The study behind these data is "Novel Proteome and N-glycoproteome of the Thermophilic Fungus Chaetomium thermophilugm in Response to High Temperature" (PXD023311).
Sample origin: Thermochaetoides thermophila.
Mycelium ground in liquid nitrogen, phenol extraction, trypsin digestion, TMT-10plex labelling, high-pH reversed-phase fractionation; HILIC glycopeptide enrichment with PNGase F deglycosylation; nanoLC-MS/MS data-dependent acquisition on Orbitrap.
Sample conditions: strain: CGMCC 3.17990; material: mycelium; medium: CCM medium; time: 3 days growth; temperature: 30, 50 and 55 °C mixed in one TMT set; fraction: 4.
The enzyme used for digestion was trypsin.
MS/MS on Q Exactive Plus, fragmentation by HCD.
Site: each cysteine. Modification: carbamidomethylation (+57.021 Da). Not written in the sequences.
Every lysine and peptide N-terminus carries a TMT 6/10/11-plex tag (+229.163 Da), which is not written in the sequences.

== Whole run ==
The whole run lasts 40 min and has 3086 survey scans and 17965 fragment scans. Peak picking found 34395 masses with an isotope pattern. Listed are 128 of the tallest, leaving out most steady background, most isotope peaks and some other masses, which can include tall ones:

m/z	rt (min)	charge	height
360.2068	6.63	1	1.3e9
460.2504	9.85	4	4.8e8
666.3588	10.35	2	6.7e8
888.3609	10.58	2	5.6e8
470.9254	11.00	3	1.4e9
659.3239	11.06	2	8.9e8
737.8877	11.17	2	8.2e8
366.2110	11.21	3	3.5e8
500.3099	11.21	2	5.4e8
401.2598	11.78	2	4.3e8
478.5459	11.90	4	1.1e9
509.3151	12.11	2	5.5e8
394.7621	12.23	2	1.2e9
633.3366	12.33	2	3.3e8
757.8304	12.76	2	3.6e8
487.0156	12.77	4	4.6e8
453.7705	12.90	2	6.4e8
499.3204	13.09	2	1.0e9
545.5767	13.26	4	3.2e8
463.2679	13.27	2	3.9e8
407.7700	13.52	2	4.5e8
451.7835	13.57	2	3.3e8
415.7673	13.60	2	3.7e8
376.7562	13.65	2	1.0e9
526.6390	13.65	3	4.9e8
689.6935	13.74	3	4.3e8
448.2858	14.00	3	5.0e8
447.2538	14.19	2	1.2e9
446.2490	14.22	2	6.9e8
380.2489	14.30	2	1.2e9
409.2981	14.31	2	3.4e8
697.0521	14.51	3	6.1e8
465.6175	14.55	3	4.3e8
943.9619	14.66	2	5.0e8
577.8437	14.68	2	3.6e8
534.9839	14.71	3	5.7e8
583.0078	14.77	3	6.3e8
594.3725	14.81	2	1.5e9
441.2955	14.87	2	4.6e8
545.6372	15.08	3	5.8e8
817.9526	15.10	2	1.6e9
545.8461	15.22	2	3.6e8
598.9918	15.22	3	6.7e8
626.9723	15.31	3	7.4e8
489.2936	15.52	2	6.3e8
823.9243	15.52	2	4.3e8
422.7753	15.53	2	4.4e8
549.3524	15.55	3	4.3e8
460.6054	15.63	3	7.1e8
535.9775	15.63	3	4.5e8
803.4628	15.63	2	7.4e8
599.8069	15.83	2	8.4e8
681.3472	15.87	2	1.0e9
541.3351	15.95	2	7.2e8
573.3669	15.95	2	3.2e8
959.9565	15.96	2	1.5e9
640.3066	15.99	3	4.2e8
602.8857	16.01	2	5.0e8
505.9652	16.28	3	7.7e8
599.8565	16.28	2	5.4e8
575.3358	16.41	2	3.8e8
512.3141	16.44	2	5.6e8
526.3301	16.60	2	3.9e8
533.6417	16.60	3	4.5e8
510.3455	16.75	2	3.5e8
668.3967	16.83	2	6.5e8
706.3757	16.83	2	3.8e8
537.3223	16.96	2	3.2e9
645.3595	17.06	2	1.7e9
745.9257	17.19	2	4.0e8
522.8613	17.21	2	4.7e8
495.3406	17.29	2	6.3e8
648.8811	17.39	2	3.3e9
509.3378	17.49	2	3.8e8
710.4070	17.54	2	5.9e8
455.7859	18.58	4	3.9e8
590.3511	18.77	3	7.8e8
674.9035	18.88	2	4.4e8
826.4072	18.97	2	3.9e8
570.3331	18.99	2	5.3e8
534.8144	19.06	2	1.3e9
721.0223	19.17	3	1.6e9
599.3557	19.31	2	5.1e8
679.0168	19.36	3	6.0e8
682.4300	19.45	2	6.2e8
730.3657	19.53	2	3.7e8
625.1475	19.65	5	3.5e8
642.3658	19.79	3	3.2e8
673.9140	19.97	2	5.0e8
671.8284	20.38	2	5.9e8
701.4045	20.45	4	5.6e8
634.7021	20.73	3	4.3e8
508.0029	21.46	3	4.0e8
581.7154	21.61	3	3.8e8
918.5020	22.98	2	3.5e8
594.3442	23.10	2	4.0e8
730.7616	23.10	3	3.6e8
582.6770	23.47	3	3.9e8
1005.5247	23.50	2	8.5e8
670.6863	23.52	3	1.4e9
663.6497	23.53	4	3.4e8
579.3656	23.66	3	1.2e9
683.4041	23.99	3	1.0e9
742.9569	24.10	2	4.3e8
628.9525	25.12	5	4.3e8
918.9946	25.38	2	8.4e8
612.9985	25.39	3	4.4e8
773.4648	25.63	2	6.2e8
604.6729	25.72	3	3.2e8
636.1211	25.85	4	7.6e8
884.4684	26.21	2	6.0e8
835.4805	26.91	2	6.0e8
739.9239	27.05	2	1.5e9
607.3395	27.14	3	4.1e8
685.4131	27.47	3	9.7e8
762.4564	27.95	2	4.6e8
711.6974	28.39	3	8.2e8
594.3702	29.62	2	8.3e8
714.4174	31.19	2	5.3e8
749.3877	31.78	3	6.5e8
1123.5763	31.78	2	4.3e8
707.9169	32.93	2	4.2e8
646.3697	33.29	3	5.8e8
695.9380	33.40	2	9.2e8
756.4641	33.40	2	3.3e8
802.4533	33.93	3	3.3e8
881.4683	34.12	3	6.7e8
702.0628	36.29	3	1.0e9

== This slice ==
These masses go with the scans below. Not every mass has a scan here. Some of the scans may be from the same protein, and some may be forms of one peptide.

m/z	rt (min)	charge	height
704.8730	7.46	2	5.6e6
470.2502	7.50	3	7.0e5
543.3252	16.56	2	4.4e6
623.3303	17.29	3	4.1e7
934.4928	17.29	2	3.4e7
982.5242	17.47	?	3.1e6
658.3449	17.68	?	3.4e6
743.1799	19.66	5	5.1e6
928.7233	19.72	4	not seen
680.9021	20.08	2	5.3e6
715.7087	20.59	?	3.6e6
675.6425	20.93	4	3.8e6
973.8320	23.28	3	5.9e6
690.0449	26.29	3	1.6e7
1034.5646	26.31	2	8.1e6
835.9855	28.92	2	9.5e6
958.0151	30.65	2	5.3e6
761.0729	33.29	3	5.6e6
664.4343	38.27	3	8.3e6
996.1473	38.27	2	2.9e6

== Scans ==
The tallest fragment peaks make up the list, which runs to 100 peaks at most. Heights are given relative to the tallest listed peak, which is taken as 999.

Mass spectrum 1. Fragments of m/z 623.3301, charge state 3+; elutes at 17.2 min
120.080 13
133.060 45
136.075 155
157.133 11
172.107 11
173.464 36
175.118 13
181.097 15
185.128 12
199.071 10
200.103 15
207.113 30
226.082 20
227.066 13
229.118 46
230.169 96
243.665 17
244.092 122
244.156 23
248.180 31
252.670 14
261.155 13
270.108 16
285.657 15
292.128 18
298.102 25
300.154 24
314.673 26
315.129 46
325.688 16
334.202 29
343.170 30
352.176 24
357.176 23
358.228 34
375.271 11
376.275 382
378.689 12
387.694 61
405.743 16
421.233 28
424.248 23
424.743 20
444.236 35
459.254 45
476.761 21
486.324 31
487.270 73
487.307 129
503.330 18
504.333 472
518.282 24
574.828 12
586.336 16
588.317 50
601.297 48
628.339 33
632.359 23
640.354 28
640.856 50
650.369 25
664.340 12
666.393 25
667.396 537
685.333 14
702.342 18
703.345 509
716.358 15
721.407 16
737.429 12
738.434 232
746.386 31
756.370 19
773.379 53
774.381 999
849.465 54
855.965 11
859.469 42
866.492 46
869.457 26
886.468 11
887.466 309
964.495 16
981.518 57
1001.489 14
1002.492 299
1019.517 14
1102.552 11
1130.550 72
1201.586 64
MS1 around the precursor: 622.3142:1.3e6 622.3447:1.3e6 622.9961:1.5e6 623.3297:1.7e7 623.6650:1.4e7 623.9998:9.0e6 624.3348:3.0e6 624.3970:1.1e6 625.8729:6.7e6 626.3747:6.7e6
Matched peaks: y1 +K (376.275); y2 +Q (504.333); y2 2+ (252.670); y3 +Y (667.396); y3 2+ (334.202); y4 +A (738.434); y5 +Q (866.492); y6 +D (981.518); b1 +Q (358.228); b2 +E (487.270); b3 +T (588.317); b4 +D (703.345); b5 +A (774.381); b6 +I (887.466); b7 +D (1002.492); b8 +Q (1130.550); b9 +A (1201.586); y2-H2O (486.324); y2-NH3 (487.307); y2-NH3 2+ (244.156); y3-NH3 (650.369); y3-NH3 2+ (325.688); y4-NH3 (721.407); y5-NH3 (849.465); y6-NH3 (964.495); b4-H2O (685.333); b5-H2O (756.370); b6-H2O (869.457); a5 (746.386); a6 (859.469); a8 (1102.552); internal-AI-CO (157.133); internal-QA-CO (172.107); internal-AI (185.128); internal-QA (200.103); internal-ID (229.118); internal-DQ (244.092); internal-YQ (292.128); internal-DAI (300.154); internal-DQA (315.129); internal-IDQ (357.176); imm(Y) (136.075); tag ion (230.169)
Match: QETDAIDQAYQK
Posterior probability: 99%
Other contenders: none

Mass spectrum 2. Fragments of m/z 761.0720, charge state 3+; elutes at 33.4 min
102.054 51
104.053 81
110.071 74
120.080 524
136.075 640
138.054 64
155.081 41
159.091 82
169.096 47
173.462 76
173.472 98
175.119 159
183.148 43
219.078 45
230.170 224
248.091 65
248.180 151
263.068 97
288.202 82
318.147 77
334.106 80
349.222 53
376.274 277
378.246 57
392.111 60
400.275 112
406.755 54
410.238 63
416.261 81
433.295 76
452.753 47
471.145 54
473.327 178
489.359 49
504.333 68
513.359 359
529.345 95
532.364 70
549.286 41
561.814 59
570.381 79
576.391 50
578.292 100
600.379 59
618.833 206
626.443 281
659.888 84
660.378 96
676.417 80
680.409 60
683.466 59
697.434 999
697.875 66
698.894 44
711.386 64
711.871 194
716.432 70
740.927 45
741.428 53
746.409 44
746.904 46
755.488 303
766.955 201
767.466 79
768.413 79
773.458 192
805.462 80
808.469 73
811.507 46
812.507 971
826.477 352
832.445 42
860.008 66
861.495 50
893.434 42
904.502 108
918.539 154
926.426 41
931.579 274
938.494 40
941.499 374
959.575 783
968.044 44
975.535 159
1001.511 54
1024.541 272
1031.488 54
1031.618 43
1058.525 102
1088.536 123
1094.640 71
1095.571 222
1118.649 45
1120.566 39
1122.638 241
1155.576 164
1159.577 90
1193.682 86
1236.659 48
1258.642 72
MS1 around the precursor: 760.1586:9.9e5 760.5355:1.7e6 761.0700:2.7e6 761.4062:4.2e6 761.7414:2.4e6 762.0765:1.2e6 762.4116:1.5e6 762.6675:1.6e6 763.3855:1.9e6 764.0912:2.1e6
Matched peaks: y1 +R (175.119); y2 +I (288.202); y3 +Q (416.261); y4 +L (529.345); y5 +A (600.379); y6 +P (697.434); y6 2+ (349.222); y7 +E (826.477); y8 +D (941.499); y9 +M(+15.99) (1088.536); y10 +A (1159.577); b2 +GL (400.275); b3 +I (513.359); b4 +L (626.443); b5 +E (755.488); b6 +G (812.507); b7 +F (959.575); b8 +Y (1122.638); b9 +A (1193.682); y6-NH3 (680.409); y7-H2O (808.469); y9-CH4SO (1024.541); y10-CH4SO (1095.571); y11-CH4SO (1258.642); a7 (931.579); a8 (1094.640); internal-PA (169.096); internal-AM(+15.99) (219.078); internal-M(+15.99)D (263.068); internal-AM(+15.99)D (334.106); internal-M(+15.99)DE (392.111); internal-PALQ (410.238); imm(E) (102.054); imm(M) (104.053); imm(F) (120.080); imm(Y) (136.075); tag ion (230.170)
Match: GLILEGFYAM(+15.99)DEPALQIR
Posterior probability: 99%
Other contenders: none

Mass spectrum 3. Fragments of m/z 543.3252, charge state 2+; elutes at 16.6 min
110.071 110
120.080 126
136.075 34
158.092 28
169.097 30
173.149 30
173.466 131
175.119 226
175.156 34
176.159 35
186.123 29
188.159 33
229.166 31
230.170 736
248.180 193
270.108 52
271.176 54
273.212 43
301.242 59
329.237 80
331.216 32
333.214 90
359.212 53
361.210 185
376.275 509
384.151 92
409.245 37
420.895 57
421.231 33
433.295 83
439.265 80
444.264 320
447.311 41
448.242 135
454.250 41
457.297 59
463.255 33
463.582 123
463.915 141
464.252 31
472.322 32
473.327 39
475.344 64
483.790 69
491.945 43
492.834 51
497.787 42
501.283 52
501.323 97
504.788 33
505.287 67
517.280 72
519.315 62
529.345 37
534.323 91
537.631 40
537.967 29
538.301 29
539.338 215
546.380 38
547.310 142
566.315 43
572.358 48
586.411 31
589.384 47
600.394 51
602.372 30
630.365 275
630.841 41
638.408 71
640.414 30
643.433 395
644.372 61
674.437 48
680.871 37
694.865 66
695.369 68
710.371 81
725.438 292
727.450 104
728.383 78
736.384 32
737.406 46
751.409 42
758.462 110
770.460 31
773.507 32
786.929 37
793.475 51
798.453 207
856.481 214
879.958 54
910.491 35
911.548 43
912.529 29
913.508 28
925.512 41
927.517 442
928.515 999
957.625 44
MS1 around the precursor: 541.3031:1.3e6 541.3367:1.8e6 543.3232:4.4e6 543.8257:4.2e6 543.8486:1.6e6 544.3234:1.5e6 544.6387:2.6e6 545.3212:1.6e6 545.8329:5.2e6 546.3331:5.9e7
Matched peaks: y1 +R (175.119); y6 (640.414); y7 +S (727.450); b1 +E (359.212); b3 +SA (517.280); b4 +L (630.365); b6 +PA (798.453); y1-NH3 (158.092); y2-NH3 (271.176); y4-NH3 (439.265); a1 (331.216); a4 (602.372); a6 (770.460); precursor-H2O 2+ (534.323); tag ion (230.170)
Match: ESALPAIR
Posterior probability: 90%
Other contenders: none

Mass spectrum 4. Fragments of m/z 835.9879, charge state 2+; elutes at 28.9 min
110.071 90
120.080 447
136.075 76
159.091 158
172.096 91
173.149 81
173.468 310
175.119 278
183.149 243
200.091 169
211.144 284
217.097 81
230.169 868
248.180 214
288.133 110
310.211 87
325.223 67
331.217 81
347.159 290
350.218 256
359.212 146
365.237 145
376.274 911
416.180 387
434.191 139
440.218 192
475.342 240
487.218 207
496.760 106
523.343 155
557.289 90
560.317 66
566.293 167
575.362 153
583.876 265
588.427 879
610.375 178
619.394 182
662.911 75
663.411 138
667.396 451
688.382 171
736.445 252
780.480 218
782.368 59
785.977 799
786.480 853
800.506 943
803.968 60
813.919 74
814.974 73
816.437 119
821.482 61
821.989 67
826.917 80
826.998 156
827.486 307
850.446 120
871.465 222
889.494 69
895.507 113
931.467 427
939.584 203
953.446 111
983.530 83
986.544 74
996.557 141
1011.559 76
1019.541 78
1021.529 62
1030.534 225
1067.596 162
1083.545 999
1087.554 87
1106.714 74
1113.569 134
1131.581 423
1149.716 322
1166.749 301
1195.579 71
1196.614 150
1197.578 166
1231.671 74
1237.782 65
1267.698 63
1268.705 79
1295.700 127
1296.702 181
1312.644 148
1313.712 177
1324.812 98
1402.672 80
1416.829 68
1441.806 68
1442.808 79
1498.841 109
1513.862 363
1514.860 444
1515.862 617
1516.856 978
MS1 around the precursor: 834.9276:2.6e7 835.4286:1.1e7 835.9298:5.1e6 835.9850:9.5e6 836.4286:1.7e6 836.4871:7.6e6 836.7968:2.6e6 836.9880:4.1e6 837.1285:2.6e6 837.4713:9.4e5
Matched peaks: nothing assigned
Match: unidentified

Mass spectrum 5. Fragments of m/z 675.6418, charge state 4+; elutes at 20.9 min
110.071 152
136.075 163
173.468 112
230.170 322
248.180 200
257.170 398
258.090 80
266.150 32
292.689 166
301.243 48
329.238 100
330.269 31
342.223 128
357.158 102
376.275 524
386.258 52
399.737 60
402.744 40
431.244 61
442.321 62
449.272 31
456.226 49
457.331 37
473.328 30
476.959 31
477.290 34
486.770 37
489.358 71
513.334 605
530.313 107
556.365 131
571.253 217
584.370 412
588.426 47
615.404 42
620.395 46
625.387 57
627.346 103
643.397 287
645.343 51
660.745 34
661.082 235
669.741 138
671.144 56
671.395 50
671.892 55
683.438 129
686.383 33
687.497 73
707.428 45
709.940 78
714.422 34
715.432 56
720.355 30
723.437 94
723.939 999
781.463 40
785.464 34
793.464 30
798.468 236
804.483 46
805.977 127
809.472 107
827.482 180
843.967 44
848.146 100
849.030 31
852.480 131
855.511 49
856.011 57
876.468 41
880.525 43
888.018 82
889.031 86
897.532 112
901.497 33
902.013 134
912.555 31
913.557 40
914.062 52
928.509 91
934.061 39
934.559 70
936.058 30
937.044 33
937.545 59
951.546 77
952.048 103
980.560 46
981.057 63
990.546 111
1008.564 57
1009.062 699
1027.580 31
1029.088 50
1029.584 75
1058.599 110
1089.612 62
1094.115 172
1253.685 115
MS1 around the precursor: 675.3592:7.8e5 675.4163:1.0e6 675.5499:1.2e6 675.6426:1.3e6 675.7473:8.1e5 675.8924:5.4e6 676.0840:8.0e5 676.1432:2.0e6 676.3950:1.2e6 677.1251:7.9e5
Matched peaks: y1 +K (376.275); y2 +H (513.334); y2 2+ (257.170); y3 +A (584.370); y3 2+ (292.689); y4 +V (683.438); y4 2+ (342.223); y5 +D (798.468); y5 2+ (399.737); y6 +V (897.532); y6 2+ (449.272); y9 +PCV (1253.685); y9 2+ (627.346); y10 2+ +K (805.977); y11 2+ +V (855.511); y12 2+ +Y (937.044); y13 2+ +S (980.560); y14 2+ +P (1029.088); b1 +V (329.238); b2 +L (442.321); b3 +N (556.365); b4 +S (643.397); b6 +PS (827.482); b7 +Y (990.546); b8 +V (1089.612); b9 2+ +K (723.939); b11 2+ +PC (852.480); b12 2+ +V (902.013); b13 2+ +V (951.546); b14 2+ +D (1009.062); b15 2+ +V (1058.599); b16 2+ +A (1094.115); b4-H2O (625.387); b6-H2O (809.472); b9-NH3 2+ (715.432); b11-NH3 2+ (843.967); a1 (301.243); a4 (615.404); precursor-H2O 4+ (671.144); internal-PC (258.090); internal-PCV (357.158); internal-PCVV (456.226); internal-VK (457.331); internal-PCVVD (571.253); internal-YVK (620.395); internal-SYVK (707.428); internal-PSYVK (804.483); imm(H) (110.071); imm(Y) (136.075); tag ion (230.170); precursor-H2O 4+ isotope (671.395); y11 2+ isotope (856.011); y12 2+ isotope (937.545); b13 2+ isotope (952.048); y13 2+ isotope (981.057); y14 2+ isotope (1029.584)
Match: VLNSPSYVKPCVVDVAHK
Posterior probability: 99%
Other contenders: none

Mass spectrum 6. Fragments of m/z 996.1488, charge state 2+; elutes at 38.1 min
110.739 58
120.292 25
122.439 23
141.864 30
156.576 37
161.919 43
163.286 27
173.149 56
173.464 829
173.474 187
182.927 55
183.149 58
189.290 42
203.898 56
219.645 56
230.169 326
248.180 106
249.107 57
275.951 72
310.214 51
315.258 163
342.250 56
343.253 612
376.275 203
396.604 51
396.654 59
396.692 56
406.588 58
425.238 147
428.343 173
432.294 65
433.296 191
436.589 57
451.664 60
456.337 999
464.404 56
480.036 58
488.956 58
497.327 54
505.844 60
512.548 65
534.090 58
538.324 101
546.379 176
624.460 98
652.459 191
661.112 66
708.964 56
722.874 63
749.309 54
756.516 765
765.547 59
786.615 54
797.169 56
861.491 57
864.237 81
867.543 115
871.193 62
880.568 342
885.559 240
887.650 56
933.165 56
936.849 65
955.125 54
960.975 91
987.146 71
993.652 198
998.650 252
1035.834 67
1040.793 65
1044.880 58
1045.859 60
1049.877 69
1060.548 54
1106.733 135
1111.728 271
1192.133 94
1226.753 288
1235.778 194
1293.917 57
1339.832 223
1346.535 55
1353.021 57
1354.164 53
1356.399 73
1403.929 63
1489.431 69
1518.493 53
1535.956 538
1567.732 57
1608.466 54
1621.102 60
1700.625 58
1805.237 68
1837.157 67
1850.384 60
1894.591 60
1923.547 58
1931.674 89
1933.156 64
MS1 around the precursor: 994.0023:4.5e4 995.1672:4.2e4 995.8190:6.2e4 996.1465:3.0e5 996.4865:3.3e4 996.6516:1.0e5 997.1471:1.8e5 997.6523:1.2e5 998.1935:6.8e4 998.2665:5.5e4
Matched peaks: y1 +K (376.275); y2 +G (433.296); y3 +L (546.379); y5 +PI (756.516); y6 +E (885.559); y7 +I (998.650); y8 +I (1111.728); y9 +D (1226.753); y10 +I (1339.832); y12 +PV (1535.956); b1 +L (343.253); b2 +L (456.337); b4 +PV (652.459); b5 +I (765.547); b6 +D (880.568); b7 +I (993.652); b8 +I (1106.733); b9 +E (1235.778); y6-H2O (867.543); a1 (315.258); a2 (428.343); a4 (624.460); precursor-H2O 2+ (987.146); internal-LPV (310.214); internal-PVID (425.238); internal-PVIDI (538.324); tag ion (230.169)
Match: LLPVIDIIEPILGK
Posterior probability: 99%
Other contenders: none

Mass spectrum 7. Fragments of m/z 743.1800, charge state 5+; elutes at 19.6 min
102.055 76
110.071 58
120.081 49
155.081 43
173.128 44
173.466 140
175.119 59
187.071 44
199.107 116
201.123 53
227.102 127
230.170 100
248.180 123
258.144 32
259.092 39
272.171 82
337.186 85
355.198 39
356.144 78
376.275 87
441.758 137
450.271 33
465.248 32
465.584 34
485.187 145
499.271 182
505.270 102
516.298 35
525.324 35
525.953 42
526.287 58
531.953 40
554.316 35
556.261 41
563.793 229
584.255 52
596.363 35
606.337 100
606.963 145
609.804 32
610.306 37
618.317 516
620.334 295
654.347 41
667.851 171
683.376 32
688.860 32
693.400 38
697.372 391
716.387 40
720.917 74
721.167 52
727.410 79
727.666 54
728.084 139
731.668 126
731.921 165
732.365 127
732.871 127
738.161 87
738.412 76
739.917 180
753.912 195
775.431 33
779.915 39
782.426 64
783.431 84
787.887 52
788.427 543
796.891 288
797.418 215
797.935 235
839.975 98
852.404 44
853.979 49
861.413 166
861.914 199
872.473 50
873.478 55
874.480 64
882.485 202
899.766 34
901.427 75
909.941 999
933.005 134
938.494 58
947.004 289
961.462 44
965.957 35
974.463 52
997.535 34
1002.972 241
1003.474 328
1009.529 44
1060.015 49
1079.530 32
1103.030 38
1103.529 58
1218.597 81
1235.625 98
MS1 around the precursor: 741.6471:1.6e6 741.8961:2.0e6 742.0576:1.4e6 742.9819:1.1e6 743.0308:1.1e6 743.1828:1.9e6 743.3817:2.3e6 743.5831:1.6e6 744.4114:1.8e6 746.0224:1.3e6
Matched peaks: y1 +R (175.119); y2 +P (272.171); y4 +PR (525.324); y5 +A (596.363); y7 +EF (872.473); y8 +H (1009.529); y8 2+ (505.270); y10 +PE (1235.625); y10 2+ (618.317); y11 2+ +V (667.851); y12 2+ +E (732.365); y13 2+ +E (796.891); y14 2+ +E (861.413); y15 2+ +P (909.941); y15 3+ (606.963); y16 2+ +E (974.463); y17 2+ +G (1002.972); y19 2+ +SL (1103.030); b6 2+ (441.758); b7 +D (997.535); b7 2+ (499.271); b8 2+ +E (563.793); b9 2+ +I (620.334); b11 2+ +PG (697.372); b11 3+ (465.248); b12 2+ +L (753.912); b13 3+ +S (531.953); b14 2+ +L (853.979); b15 2+ +G (882.485); b16 2+ +E (947.004); y10-NH3 (1218.597); y10-NH3 2+ (609.804); y13-H2O 2+ (787.887); y14-H2O 2+ (852.404); y15-NH3 2+ (901.427); y16-NH3 2+ (965.957); b11-NH3 2+ (688.860); b13-H2O 2+ (788.427); b15-H2O 2+ (873.478); b16-NH3 2+ (938.494); internal-PG (155.081); internal-LS-CO (173.128); internal-AD (187.071); internal-EP-CO (199.107); internal-LS (201.123); internal-EP (227.102); internal-GLS (258.144); internal-EE (259.092); internal-PGLS (355.198); internal-EPE (356.144); internal-EPEE (485.187); internal-PEEEV (584.255); imm(E) (102.055); imm(H) (110.071); imm(F) (120.081); tag ion (230.170); b11 3+ isotope (465.584); y10-NH3 2+ isotope (610.306); y12 2+ isotope (732.871); y14 2+ isotope (861.914); y17 2+ isotope (1003.474); y19 2+ isotope (1103.529)
Match: RRPGADDEIPGLSLGEPEEEVPEHEFAPRPR via the M+1 peak
Posterior probability: 99%
Other contenders: none

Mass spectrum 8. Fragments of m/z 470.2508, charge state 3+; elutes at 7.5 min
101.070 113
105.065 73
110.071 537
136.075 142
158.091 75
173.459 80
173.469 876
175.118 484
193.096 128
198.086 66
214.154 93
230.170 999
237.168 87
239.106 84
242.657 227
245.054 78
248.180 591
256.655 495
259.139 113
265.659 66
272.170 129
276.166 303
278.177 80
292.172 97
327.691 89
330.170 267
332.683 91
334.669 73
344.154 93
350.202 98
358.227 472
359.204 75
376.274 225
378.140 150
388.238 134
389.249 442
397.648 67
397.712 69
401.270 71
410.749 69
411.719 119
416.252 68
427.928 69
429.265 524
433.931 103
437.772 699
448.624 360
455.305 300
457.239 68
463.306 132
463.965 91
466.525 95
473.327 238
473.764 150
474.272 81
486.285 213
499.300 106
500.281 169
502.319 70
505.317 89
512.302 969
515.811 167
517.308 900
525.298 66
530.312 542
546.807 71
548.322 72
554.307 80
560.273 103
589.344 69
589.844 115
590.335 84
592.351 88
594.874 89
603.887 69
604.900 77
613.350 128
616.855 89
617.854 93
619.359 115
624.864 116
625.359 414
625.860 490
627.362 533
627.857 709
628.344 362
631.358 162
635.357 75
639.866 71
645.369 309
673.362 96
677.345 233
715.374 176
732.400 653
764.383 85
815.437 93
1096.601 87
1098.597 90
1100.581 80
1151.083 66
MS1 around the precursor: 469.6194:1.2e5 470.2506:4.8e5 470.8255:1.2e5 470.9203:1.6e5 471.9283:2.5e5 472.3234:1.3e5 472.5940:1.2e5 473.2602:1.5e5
Matched peaks: y1 +R (175.118); y2 +T (276.166); y3 +I (389.249); y4 +Q (517.308); y5 +Q (645.369); y6 +S (732.400); b1 +Q (358.227); b2 +A (429.265); b3 +T (530.312); b4 +M(+15.99) (677.345); b5 +S (764.383); y1-NH3 (158.091); y2-NH3 (259.139); y4-H2O (499.300); y4-NH3 (500.281); y5-H2O (627.362); y5-NH3 (628.344); y6-NH3 (715.374); y7-CH4SO (815.437); b3-H2O (512.302); b4-CH4SO (613.350); a2 (401.270); a3 (502.319); internal-SQQ (344.154); internal-SQQI (457.239); imm(Q) (101.070); tag ion (230.170)
Match: QATM(+15.99)SQQITR
Posterior probability: 99%
Other contenders: none

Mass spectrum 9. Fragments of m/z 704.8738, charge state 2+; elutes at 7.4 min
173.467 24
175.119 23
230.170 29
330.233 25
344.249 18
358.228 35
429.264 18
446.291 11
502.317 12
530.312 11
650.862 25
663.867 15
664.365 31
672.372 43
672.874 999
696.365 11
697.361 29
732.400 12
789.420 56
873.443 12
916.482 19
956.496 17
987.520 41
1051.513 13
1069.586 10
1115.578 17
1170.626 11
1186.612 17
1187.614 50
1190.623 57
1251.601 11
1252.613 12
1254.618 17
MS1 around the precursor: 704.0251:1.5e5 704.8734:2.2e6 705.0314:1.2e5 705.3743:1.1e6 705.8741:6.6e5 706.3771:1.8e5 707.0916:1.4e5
Same neutral mass as scan 8, in a different charge state and at about the same time. Shared peaks include that scan's b1, b2, b3, y1 and y6.
Matched peaks: y1 +R (175.119); y6 (732.400); y9 +ATM(+15.99) (1051.513); b1 +Q (358.228); b2 +A (429.264); b3 +T (530.312); y8-CH4SO (916.482); y9-CH4SO (987.520); b7-CH4SO (956.496); b8-CH4SO (1069.586); b8-H2O (1115.578); b9-CH4SO (1170.626); a1 (330.233); a3 (502.317); precursor-CH4SO 2+ (672.874); precursor-NH3 2+ (696.365); tag ion (230.170)
Match: QATM(+15.99)SQQITR
Posterior probability: 90%
Other contenders: none

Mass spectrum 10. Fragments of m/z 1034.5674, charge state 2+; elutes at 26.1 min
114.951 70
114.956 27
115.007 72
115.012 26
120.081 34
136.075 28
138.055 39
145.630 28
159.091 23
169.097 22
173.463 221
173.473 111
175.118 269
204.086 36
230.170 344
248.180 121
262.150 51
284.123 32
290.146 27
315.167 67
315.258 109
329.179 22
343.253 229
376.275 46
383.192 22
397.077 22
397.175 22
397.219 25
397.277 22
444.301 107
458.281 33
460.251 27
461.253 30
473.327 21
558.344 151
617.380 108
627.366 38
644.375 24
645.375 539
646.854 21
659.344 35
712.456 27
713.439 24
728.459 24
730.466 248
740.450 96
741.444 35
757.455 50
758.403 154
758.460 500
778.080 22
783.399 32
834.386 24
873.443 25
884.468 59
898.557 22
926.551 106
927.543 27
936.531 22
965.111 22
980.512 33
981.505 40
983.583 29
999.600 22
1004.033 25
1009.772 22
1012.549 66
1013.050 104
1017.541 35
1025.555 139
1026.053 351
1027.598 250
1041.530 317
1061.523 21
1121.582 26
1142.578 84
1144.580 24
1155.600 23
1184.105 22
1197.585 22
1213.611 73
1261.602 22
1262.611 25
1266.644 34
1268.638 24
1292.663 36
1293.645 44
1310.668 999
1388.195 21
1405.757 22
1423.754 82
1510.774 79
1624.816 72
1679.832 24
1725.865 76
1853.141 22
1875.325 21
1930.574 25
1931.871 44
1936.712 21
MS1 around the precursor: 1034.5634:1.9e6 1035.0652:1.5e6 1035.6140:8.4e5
Matched peaks: y1 +R (175.118); y2 +D (290.146); y4 +AV (460.251); y6 +AQ (659.344); y8 +DV (873.443); y10 +PA (1041.530); y11 +T (1142.578); y12 +A (1213.611); y13 +P (1310.668); y14 +L (1423.754); y15 +S (1510.774); y16 +N (1624.816); y17 +T (1725.865); b1 +L (343.253); b2 +T (444.301); b3 +N (558.344); b4 +S (645.375); b5 +L (758.460); b7 +PA (926.551); b8 +T (1027.598); y13-H2O (1292.663); y13-NH3 (1293.645); b4-H2O (627.366); b5-H2O (740.450); a1 (315.258); a4 (617.380); a5 (730.466); a7 (898.557); a8 (999.600); precursor-H2O 2+ (1025.555); precursor-NH3 2+ (1026.053); internal-PA (169.097); internal-PAD (284.123); internal-NSL (315.167); internal-PADV (383.192); tag ion (230.170)
Match: LTNSLPATPADVAQAVDR
Posterior probability: 99%
Other contenders: none

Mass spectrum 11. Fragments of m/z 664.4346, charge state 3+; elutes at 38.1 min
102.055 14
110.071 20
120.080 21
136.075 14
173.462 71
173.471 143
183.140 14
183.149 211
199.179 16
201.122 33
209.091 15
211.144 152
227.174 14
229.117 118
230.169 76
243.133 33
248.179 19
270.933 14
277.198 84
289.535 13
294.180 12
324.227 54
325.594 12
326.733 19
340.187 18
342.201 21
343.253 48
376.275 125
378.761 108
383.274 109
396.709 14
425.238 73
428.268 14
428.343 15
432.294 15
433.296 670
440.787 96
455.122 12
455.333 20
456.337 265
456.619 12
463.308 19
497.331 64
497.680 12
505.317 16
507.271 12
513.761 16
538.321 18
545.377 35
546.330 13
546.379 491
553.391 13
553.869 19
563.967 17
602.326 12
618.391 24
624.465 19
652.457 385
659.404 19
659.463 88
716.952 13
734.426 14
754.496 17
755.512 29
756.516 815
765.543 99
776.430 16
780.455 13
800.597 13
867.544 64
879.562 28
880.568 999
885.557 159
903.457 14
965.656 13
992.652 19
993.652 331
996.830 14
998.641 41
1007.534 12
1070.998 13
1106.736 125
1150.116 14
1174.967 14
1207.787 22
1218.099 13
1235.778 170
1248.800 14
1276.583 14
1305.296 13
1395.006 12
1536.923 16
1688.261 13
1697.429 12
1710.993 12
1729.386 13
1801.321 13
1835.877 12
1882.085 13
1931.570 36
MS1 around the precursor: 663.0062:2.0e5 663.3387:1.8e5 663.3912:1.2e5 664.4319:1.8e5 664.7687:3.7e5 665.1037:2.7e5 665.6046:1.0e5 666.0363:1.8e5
Same neutral mass as scan 6, at another charge and at about the same time. Shared peaks include scan 6's b8, b9, y1, y2, y3, y5, y6 and y7.
Matched peaks: y1 +K (376.275); y2 +G (433.296); y3 +L (546.379); y4 +I (659.463); y5 +P (756.516); y5 2+ (378.761); y6 +E (885.557); y7 +I (998.641); b1 +L (343.253); b2 +L (456.337); b3 +P (553.391); b4 +V (652.457); b5 +I (765.543); b6 +D (880.568); b7 +I (993.652); b8 +I (1106.736); b9 +E (1235.778); y6-H2O (867.544); a2 (428.343); a4 (624.465); a7 (965.656); a9 (1207.787); internal-LP-CO (183.149); internal-II-CO (199.179); internal-ID-CO (201.122); internal-LP (211.144); internal-II (227.174); internal-ID (229.117); internal-IE (243.133); internal-PIL (324.227); internal-IEP (340.187); internal-IDI (342.201); internal-PVID (425.238); internal-PVIDI (538.321); imm(E) (102.055); tag ion (230.169)
Match: LLPVIDIIEPILGK
Posterior probability: 99%
Other contenders: none

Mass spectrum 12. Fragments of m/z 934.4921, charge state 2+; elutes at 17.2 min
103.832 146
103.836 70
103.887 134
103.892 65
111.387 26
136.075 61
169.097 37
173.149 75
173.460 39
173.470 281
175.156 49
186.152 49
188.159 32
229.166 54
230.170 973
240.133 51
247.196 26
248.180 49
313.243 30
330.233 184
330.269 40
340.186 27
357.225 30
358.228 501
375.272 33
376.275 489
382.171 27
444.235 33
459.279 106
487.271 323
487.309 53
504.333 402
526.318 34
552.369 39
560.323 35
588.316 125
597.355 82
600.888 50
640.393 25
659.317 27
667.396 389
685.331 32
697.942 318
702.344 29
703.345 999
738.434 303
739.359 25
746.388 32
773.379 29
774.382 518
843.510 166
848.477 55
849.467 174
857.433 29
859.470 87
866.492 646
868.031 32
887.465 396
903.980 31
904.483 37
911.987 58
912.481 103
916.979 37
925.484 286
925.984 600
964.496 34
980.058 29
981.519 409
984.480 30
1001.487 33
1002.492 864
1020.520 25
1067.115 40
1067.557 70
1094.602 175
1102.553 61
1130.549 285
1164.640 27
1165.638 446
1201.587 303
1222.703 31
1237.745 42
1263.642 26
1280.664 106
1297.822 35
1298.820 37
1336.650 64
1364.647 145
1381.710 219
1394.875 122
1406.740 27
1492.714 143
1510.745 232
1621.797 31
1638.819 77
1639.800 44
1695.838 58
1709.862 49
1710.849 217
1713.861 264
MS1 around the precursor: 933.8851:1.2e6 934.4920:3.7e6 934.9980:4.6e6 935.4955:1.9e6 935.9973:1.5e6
Same neutral mass as scan 1, in a different charge state and at about the same time. Shared peaks include that scan's b8, b9, y1, y2, y3, y4, y5 and y6.
Matched peaks: y1 +K (376.275); y2 +Q (504.333); y3 +Y (667.396); y4 +A (738.434); y5 +Q (866.492); y6 +D (981.519); y7 +I (1094.602); y8 +A (1165.638); y9 +D (1280.664); y10 +T (1381.710); y11 +E (1510.745); b1 +Q (358.228); b2 +E (487.271); b3 +T (588.316); b4 +D (703.345); b5 +A (774.382); b6 +I (887.465); b7 +D (1002.492); b8 +Q (1130.549); b9 +A (1201.587); b10 +Y (1364.647); b11 +Q (1492.714); y2-NH3 (487.309); y5-NH3 (849.467); y6-NH3 (964.496); y9-NH3 (1263.642); b4-H2O (685.331); b7-H2O (984.480); a1 (330.233); a2 (459.279); a3 (560.323); a5 (746.388); a6 (859.470); a8 (1102.553); a10 (1336.650); precursor-H2O 2+ (925.484); precursor-NH3 2+ (925.984); imm(Y) (136.075); tag ion (230.170)
Match: QETDAIDQAYQK
Posterior probability: 99%
Other contenders: none

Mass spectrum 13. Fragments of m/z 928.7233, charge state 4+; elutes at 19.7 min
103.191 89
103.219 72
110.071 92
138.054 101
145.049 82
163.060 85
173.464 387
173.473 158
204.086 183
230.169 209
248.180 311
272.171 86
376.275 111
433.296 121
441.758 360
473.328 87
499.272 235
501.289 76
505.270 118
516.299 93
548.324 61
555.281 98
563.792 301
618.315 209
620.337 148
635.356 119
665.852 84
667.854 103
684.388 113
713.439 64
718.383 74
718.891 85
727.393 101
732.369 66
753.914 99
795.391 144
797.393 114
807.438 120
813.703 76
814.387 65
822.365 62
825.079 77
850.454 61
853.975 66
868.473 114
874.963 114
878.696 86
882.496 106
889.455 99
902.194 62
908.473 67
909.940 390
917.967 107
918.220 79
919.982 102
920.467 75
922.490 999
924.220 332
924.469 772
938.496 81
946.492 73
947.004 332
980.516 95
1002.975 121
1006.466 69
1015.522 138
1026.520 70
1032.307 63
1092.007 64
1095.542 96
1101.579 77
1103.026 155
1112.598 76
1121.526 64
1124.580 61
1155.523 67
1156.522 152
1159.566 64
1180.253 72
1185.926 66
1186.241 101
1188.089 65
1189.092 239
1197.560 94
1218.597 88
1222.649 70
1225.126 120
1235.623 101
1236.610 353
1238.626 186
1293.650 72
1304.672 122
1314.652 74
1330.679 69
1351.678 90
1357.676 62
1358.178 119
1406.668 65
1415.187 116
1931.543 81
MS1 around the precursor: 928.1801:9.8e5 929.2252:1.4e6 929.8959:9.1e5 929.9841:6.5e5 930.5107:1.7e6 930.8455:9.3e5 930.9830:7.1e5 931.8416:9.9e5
Matched peaks: y2 +PR (272.171); y8 2+ (505.270); y10 +PE (1235.623); y10 2+ (618.315); y11 2+ +V (667.854); y12 2+ +E (732.369); y15 2+ +PEE (909.940); y17 2+ +GE (1002.975); y19 2+ +SL (1103.026); y20 2+ +L (1159.566); y21 2+ +G (1188.089); y22 2+ +P (1236.610); y24 2+ +EI (1357.676); y25 2+ +D (1415.187); b6 2+ (441.758); b7 2+ +D (499.272); b8 2+ +E (563.792); b9 2+ +I (620.337); b12 2+ +PGL (753.914); b14 2+ +SL (853.975); b16 2+ +GE (947.004); b19 2+ +PEE (1124.580); b20 2+ +E (1189.092); b21 2+ +V (1238.626); b23 2+ +PE (1351.678); y10-NH3 (1218.597); y25-NH3 2+ (1406.668); b7-NH3 (980.516); b8-NH3 2+ (555.281); b9-NH3 (1222.649); b16-NH3 2+ (938.496); precursor-NH3 4+ (924.220); imm(H) (110.071); tag ion (230.169); precursor-NH3 4+ isotope (924.469); y24 2+ isotope (1358.178)
Match: RRPGADDEIPGLSLGEPEEEVPEHEFAPRPR via the M+1 peak
Posterior probability: 90%
Other contenders: none

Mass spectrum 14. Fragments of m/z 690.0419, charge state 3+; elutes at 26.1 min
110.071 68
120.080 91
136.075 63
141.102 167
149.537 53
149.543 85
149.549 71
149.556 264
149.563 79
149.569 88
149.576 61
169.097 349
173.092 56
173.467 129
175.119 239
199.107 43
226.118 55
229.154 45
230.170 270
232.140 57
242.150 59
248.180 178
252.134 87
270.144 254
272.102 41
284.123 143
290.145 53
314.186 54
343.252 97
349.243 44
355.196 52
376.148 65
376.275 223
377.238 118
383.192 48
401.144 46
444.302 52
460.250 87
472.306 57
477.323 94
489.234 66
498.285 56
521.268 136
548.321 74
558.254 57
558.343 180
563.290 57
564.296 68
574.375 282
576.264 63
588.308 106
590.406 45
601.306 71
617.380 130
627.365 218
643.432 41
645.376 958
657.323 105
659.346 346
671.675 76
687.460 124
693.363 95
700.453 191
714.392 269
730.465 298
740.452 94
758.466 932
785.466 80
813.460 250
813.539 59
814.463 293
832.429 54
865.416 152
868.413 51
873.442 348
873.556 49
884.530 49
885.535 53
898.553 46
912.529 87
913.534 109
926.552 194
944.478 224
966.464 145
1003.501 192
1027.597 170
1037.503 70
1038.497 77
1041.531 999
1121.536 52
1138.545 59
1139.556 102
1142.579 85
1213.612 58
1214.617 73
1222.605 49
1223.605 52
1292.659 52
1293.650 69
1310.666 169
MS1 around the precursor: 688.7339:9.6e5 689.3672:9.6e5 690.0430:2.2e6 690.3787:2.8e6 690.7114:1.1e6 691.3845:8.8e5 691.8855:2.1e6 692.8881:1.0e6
Same neutral mass as scan 10, at another charge and at about the same time. Recurring here: that scan's y2, y4, y6, y8, y10, y11, y12 and y13.
Matched peaks: y1 +R (175.119); y2 +D (290.145); y4 +AV (460.250); y5 +Q (588.308); y6 +A (659.346); y8 +DV (873.442); y9 +A (944.478); y10 +P (1041.531); y10 2+ (521.268); y11 +T (1142.579); y12 +A (1213.612); y13 +P (1310.666); b1 +L (343.252); b2 +T (444.302); b3 +N (558.343); b4 +S (645.376); b5 +L (758.466); b7 +PA (926.552); b8 +T (1027.597); y13-H2O (1292.659); y13-NH3 (1293.650); b4-H2O (627.365); b5-H2O (740.452); a4 (617.380); a5 (730.465); a7 (898.553); internal-PA-CO (141.102); internal-PA (169.097); internal-AT (173.092); internal-TP (199.107); internal-PAT-H2O (252.134); internal-PAT (270.144); internal-PAD (284.123); internal-PADV (383.192); tag ion (230.170); y12 isotope (1214.617)
Match: LTNSLPATPADVAQAVDR
Posterior probability: 99%
Other contenders: none

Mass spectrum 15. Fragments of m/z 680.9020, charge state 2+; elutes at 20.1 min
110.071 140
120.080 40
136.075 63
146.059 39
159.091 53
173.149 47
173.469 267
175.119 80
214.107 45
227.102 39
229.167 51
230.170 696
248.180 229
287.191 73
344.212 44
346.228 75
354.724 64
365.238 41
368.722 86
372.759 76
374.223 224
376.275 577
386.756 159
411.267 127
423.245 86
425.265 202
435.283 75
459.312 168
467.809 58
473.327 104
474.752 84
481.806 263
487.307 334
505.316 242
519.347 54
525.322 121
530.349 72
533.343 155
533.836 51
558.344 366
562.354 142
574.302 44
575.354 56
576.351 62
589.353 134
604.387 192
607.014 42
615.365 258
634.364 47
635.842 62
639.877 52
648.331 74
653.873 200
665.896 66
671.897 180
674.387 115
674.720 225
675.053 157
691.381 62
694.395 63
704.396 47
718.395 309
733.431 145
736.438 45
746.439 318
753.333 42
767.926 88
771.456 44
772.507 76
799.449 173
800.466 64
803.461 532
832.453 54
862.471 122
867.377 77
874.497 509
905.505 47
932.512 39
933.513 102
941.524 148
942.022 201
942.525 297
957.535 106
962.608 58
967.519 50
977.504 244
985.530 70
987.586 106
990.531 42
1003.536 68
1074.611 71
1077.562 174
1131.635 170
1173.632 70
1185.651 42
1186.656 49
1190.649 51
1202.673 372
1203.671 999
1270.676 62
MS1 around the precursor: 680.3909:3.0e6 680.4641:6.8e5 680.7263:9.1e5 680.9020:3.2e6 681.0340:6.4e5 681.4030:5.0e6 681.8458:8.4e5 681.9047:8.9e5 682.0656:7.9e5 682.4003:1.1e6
Matched peaks: y1 +K (376.275); y2 +W (562.354); y4 +PS (746.439); y5 +G (803.461); y6 +A (874.497); y7 +I (987.586); y8 +S (1074.611); b1 +G (287.191); b2 +S (374.223); b3 +I (487.307); b4 +A (558.344); b5 +G (615.365); b7 +PS (799.449); b8 +W (985.530); b8-H2O (967.519); a2 (346.228); a3 (459.312); a4 (530.349); a7 (771.456); a8 (957.535); precursor-H2O 2+ (671.897); imm(W) (159.091); tag ion (230.170)
Match: GSIAGPSWK
Posterior probability: 99%
Other contenders: none

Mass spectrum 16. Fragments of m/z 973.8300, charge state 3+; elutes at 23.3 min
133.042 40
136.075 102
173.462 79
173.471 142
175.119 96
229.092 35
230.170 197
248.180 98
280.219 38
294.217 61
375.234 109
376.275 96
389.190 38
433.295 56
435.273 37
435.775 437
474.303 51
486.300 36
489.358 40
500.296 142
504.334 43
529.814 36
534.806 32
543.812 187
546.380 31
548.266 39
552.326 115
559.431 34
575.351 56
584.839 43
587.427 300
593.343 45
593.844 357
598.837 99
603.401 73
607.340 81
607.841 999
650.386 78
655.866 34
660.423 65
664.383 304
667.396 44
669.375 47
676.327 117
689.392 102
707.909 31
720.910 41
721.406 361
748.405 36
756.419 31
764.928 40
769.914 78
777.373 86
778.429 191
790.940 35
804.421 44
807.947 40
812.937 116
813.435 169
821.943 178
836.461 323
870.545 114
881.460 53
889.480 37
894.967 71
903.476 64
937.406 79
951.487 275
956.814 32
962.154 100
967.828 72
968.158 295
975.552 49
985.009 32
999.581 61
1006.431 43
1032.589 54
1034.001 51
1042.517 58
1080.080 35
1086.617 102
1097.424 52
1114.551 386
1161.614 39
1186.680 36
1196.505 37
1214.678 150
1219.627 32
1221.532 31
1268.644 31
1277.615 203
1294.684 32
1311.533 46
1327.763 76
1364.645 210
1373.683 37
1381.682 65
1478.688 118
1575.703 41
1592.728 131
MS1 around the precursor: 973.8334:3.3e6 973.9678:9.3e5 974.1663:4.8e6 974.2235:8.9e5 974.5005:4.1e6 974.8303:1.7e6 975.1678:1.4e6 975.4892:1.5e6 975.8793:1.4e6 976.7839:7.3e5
Matched peaks: y1 +R (175.119); y3 +SL (375.234); y4 +V (474.303); y5 +T (575.351); y6 +N (689.392); y7 +F (836.461); y8 +D (951.487); y9 +Y (1114.551); y10 +Y (1277.615); y11 +S (1364.645); y12 +N (1478.688); y13 +N (1592.728); b1 +K (587.427); b1 2+ (294.217); b4 +PAD (870.545); b4 2+ (435.775); b5 +E (999.581); b5 2+ (500.296); b6 +S (1086.617); b6 2+ (543.812); b7 +Q (1214.678); b7 2+ (607.841); b8 +I (1327.763); b8 2+ (664.383); b9 2+ +N (721.406); b10 2+ +N (778.429); b11 2+ +S (821.943); b12 2+ +Y (903.476); b13 2+ +Y (985.009); b14 2+ +D (1042.517); y13-NH3 (1575.703); b6-H2O 2+ (534.806); b7-H2O 2+ (598.837); b8-NH3 2+ (655.866); b10-NH3 2+ (769.914); b11-H2O 2+ (812.937); b11-NH3 2+ (813.435); b12-NH3 2+ (894.967); b14-NH3 2+ (1034.001); a1 (559.431); a7 (1186.680); precursor-H2O 3+ (967.828); precursor-NH3 3+ (968.158); internal-NN (229.092); imm(Y) (136.075); tag ion (230.170)
Match: KPADESQINNSYYDFNTVSLR
Posterior probability: 99%
Other contenders: none

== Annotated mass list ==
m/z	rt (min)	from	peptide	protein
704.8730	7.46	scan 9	QATM(+15.99)SQQITR	Vacuolar ATP synthase subunit e-like protein (G0S198)
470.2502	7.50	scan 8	QATM(+15.99)SQQITR	Vacuolar ATP synthase subunit e-like protein (G0S198)
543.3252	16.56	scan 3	ESALPAIR	Vacuolar ATP synthase subunit e-like protein (G0S198)
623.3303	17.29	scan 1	QETDAIDQAYQK	Vacuolar ATP synthase subunit e-like protein (G0S198)
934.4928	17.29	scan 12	QETDAIDQAYQK	Vacuolar ATP synthase subunit e-like protein (G0S198)
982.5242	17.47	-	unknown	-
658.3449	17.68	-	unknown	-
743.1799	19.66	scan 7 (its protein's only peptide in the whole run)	RRPGADDEIPGLSLGEPEEEVPEHEFAPRPR via the M+1 peak	Glc8 protein (G0SD23) (rests on one peptide)
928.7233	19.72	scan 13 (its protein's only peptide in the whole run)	RRPGADDEIPGLSLGEPEEEVPEHEFAPRPR via the M+1 peak	Glc8 protein (G0SD23) (rests on one peptide)
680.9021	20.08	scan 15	GSIAGPSWK	sterol 22-desaturase (G0S8G1)
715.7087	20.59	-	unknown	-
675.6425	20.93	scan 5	VLNSPSYVKPCVVDVAHK	sterol 22-desaturase (G0S8G1)
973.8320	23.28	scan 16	KPADESQINNSYYDFNTVSLR	DNA-directed RNA polymerases I and III subunit RPAC1 (G0SCF9)
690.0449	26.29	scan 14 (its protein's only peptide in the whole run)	LTNSLPATPADVAQAVDR	Uncharacterized protein (G0SE39) (rests on one peptide)
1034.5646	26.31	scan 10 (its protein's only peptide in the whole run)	LTNSLPATPADVAQAVDR	Uncharacterized protein (G0SE39) (rests on one peptide)
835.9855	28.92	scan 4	unknown	-
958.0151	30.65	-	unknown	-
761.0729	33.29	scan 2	GLILEGFYAM(+15.99)DEPALQIR	Vacuolar ATP synthase subunit e-like protein (G0S198)
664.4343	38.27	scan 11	LLPVIDIIEPILGK	DNA-directed RNA polymerases I and III subunit RPAC1 (G0SCF9)
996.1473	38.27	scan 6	LLPVIDIIEPILGK	DNA-directed RNA polymerases I and III subunit RPAC1 (G0SCF9)

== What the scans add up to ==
- Scans 1, 2, 3, 8, 9 and 12: 4 peptides of Vacuolar ATP synthase subunit e-like protein (CTHT_0012830, G0S198, Chaetomium thermophilum). These scans cover residues 52-63, 67-76, 122-139 and 209-216 of its 230 residues.
- Scans 5 and 15: 2 peptides of sterol 22-desaturase (CTHT_0029760, G0S8G1, Chaetomium thermophilum). These scans cover residues 68-76 and 125-142 of its 541 residues.
- Scans 6, 11 and 16: 2 peptides of DNA-directed RNA polymerases I and III subunit RPAC1 (CTHT_0057070, G0SCF9, Chaetomium thermophilum). These scans cover residues 134-154 and 249-262 of its 374 residues.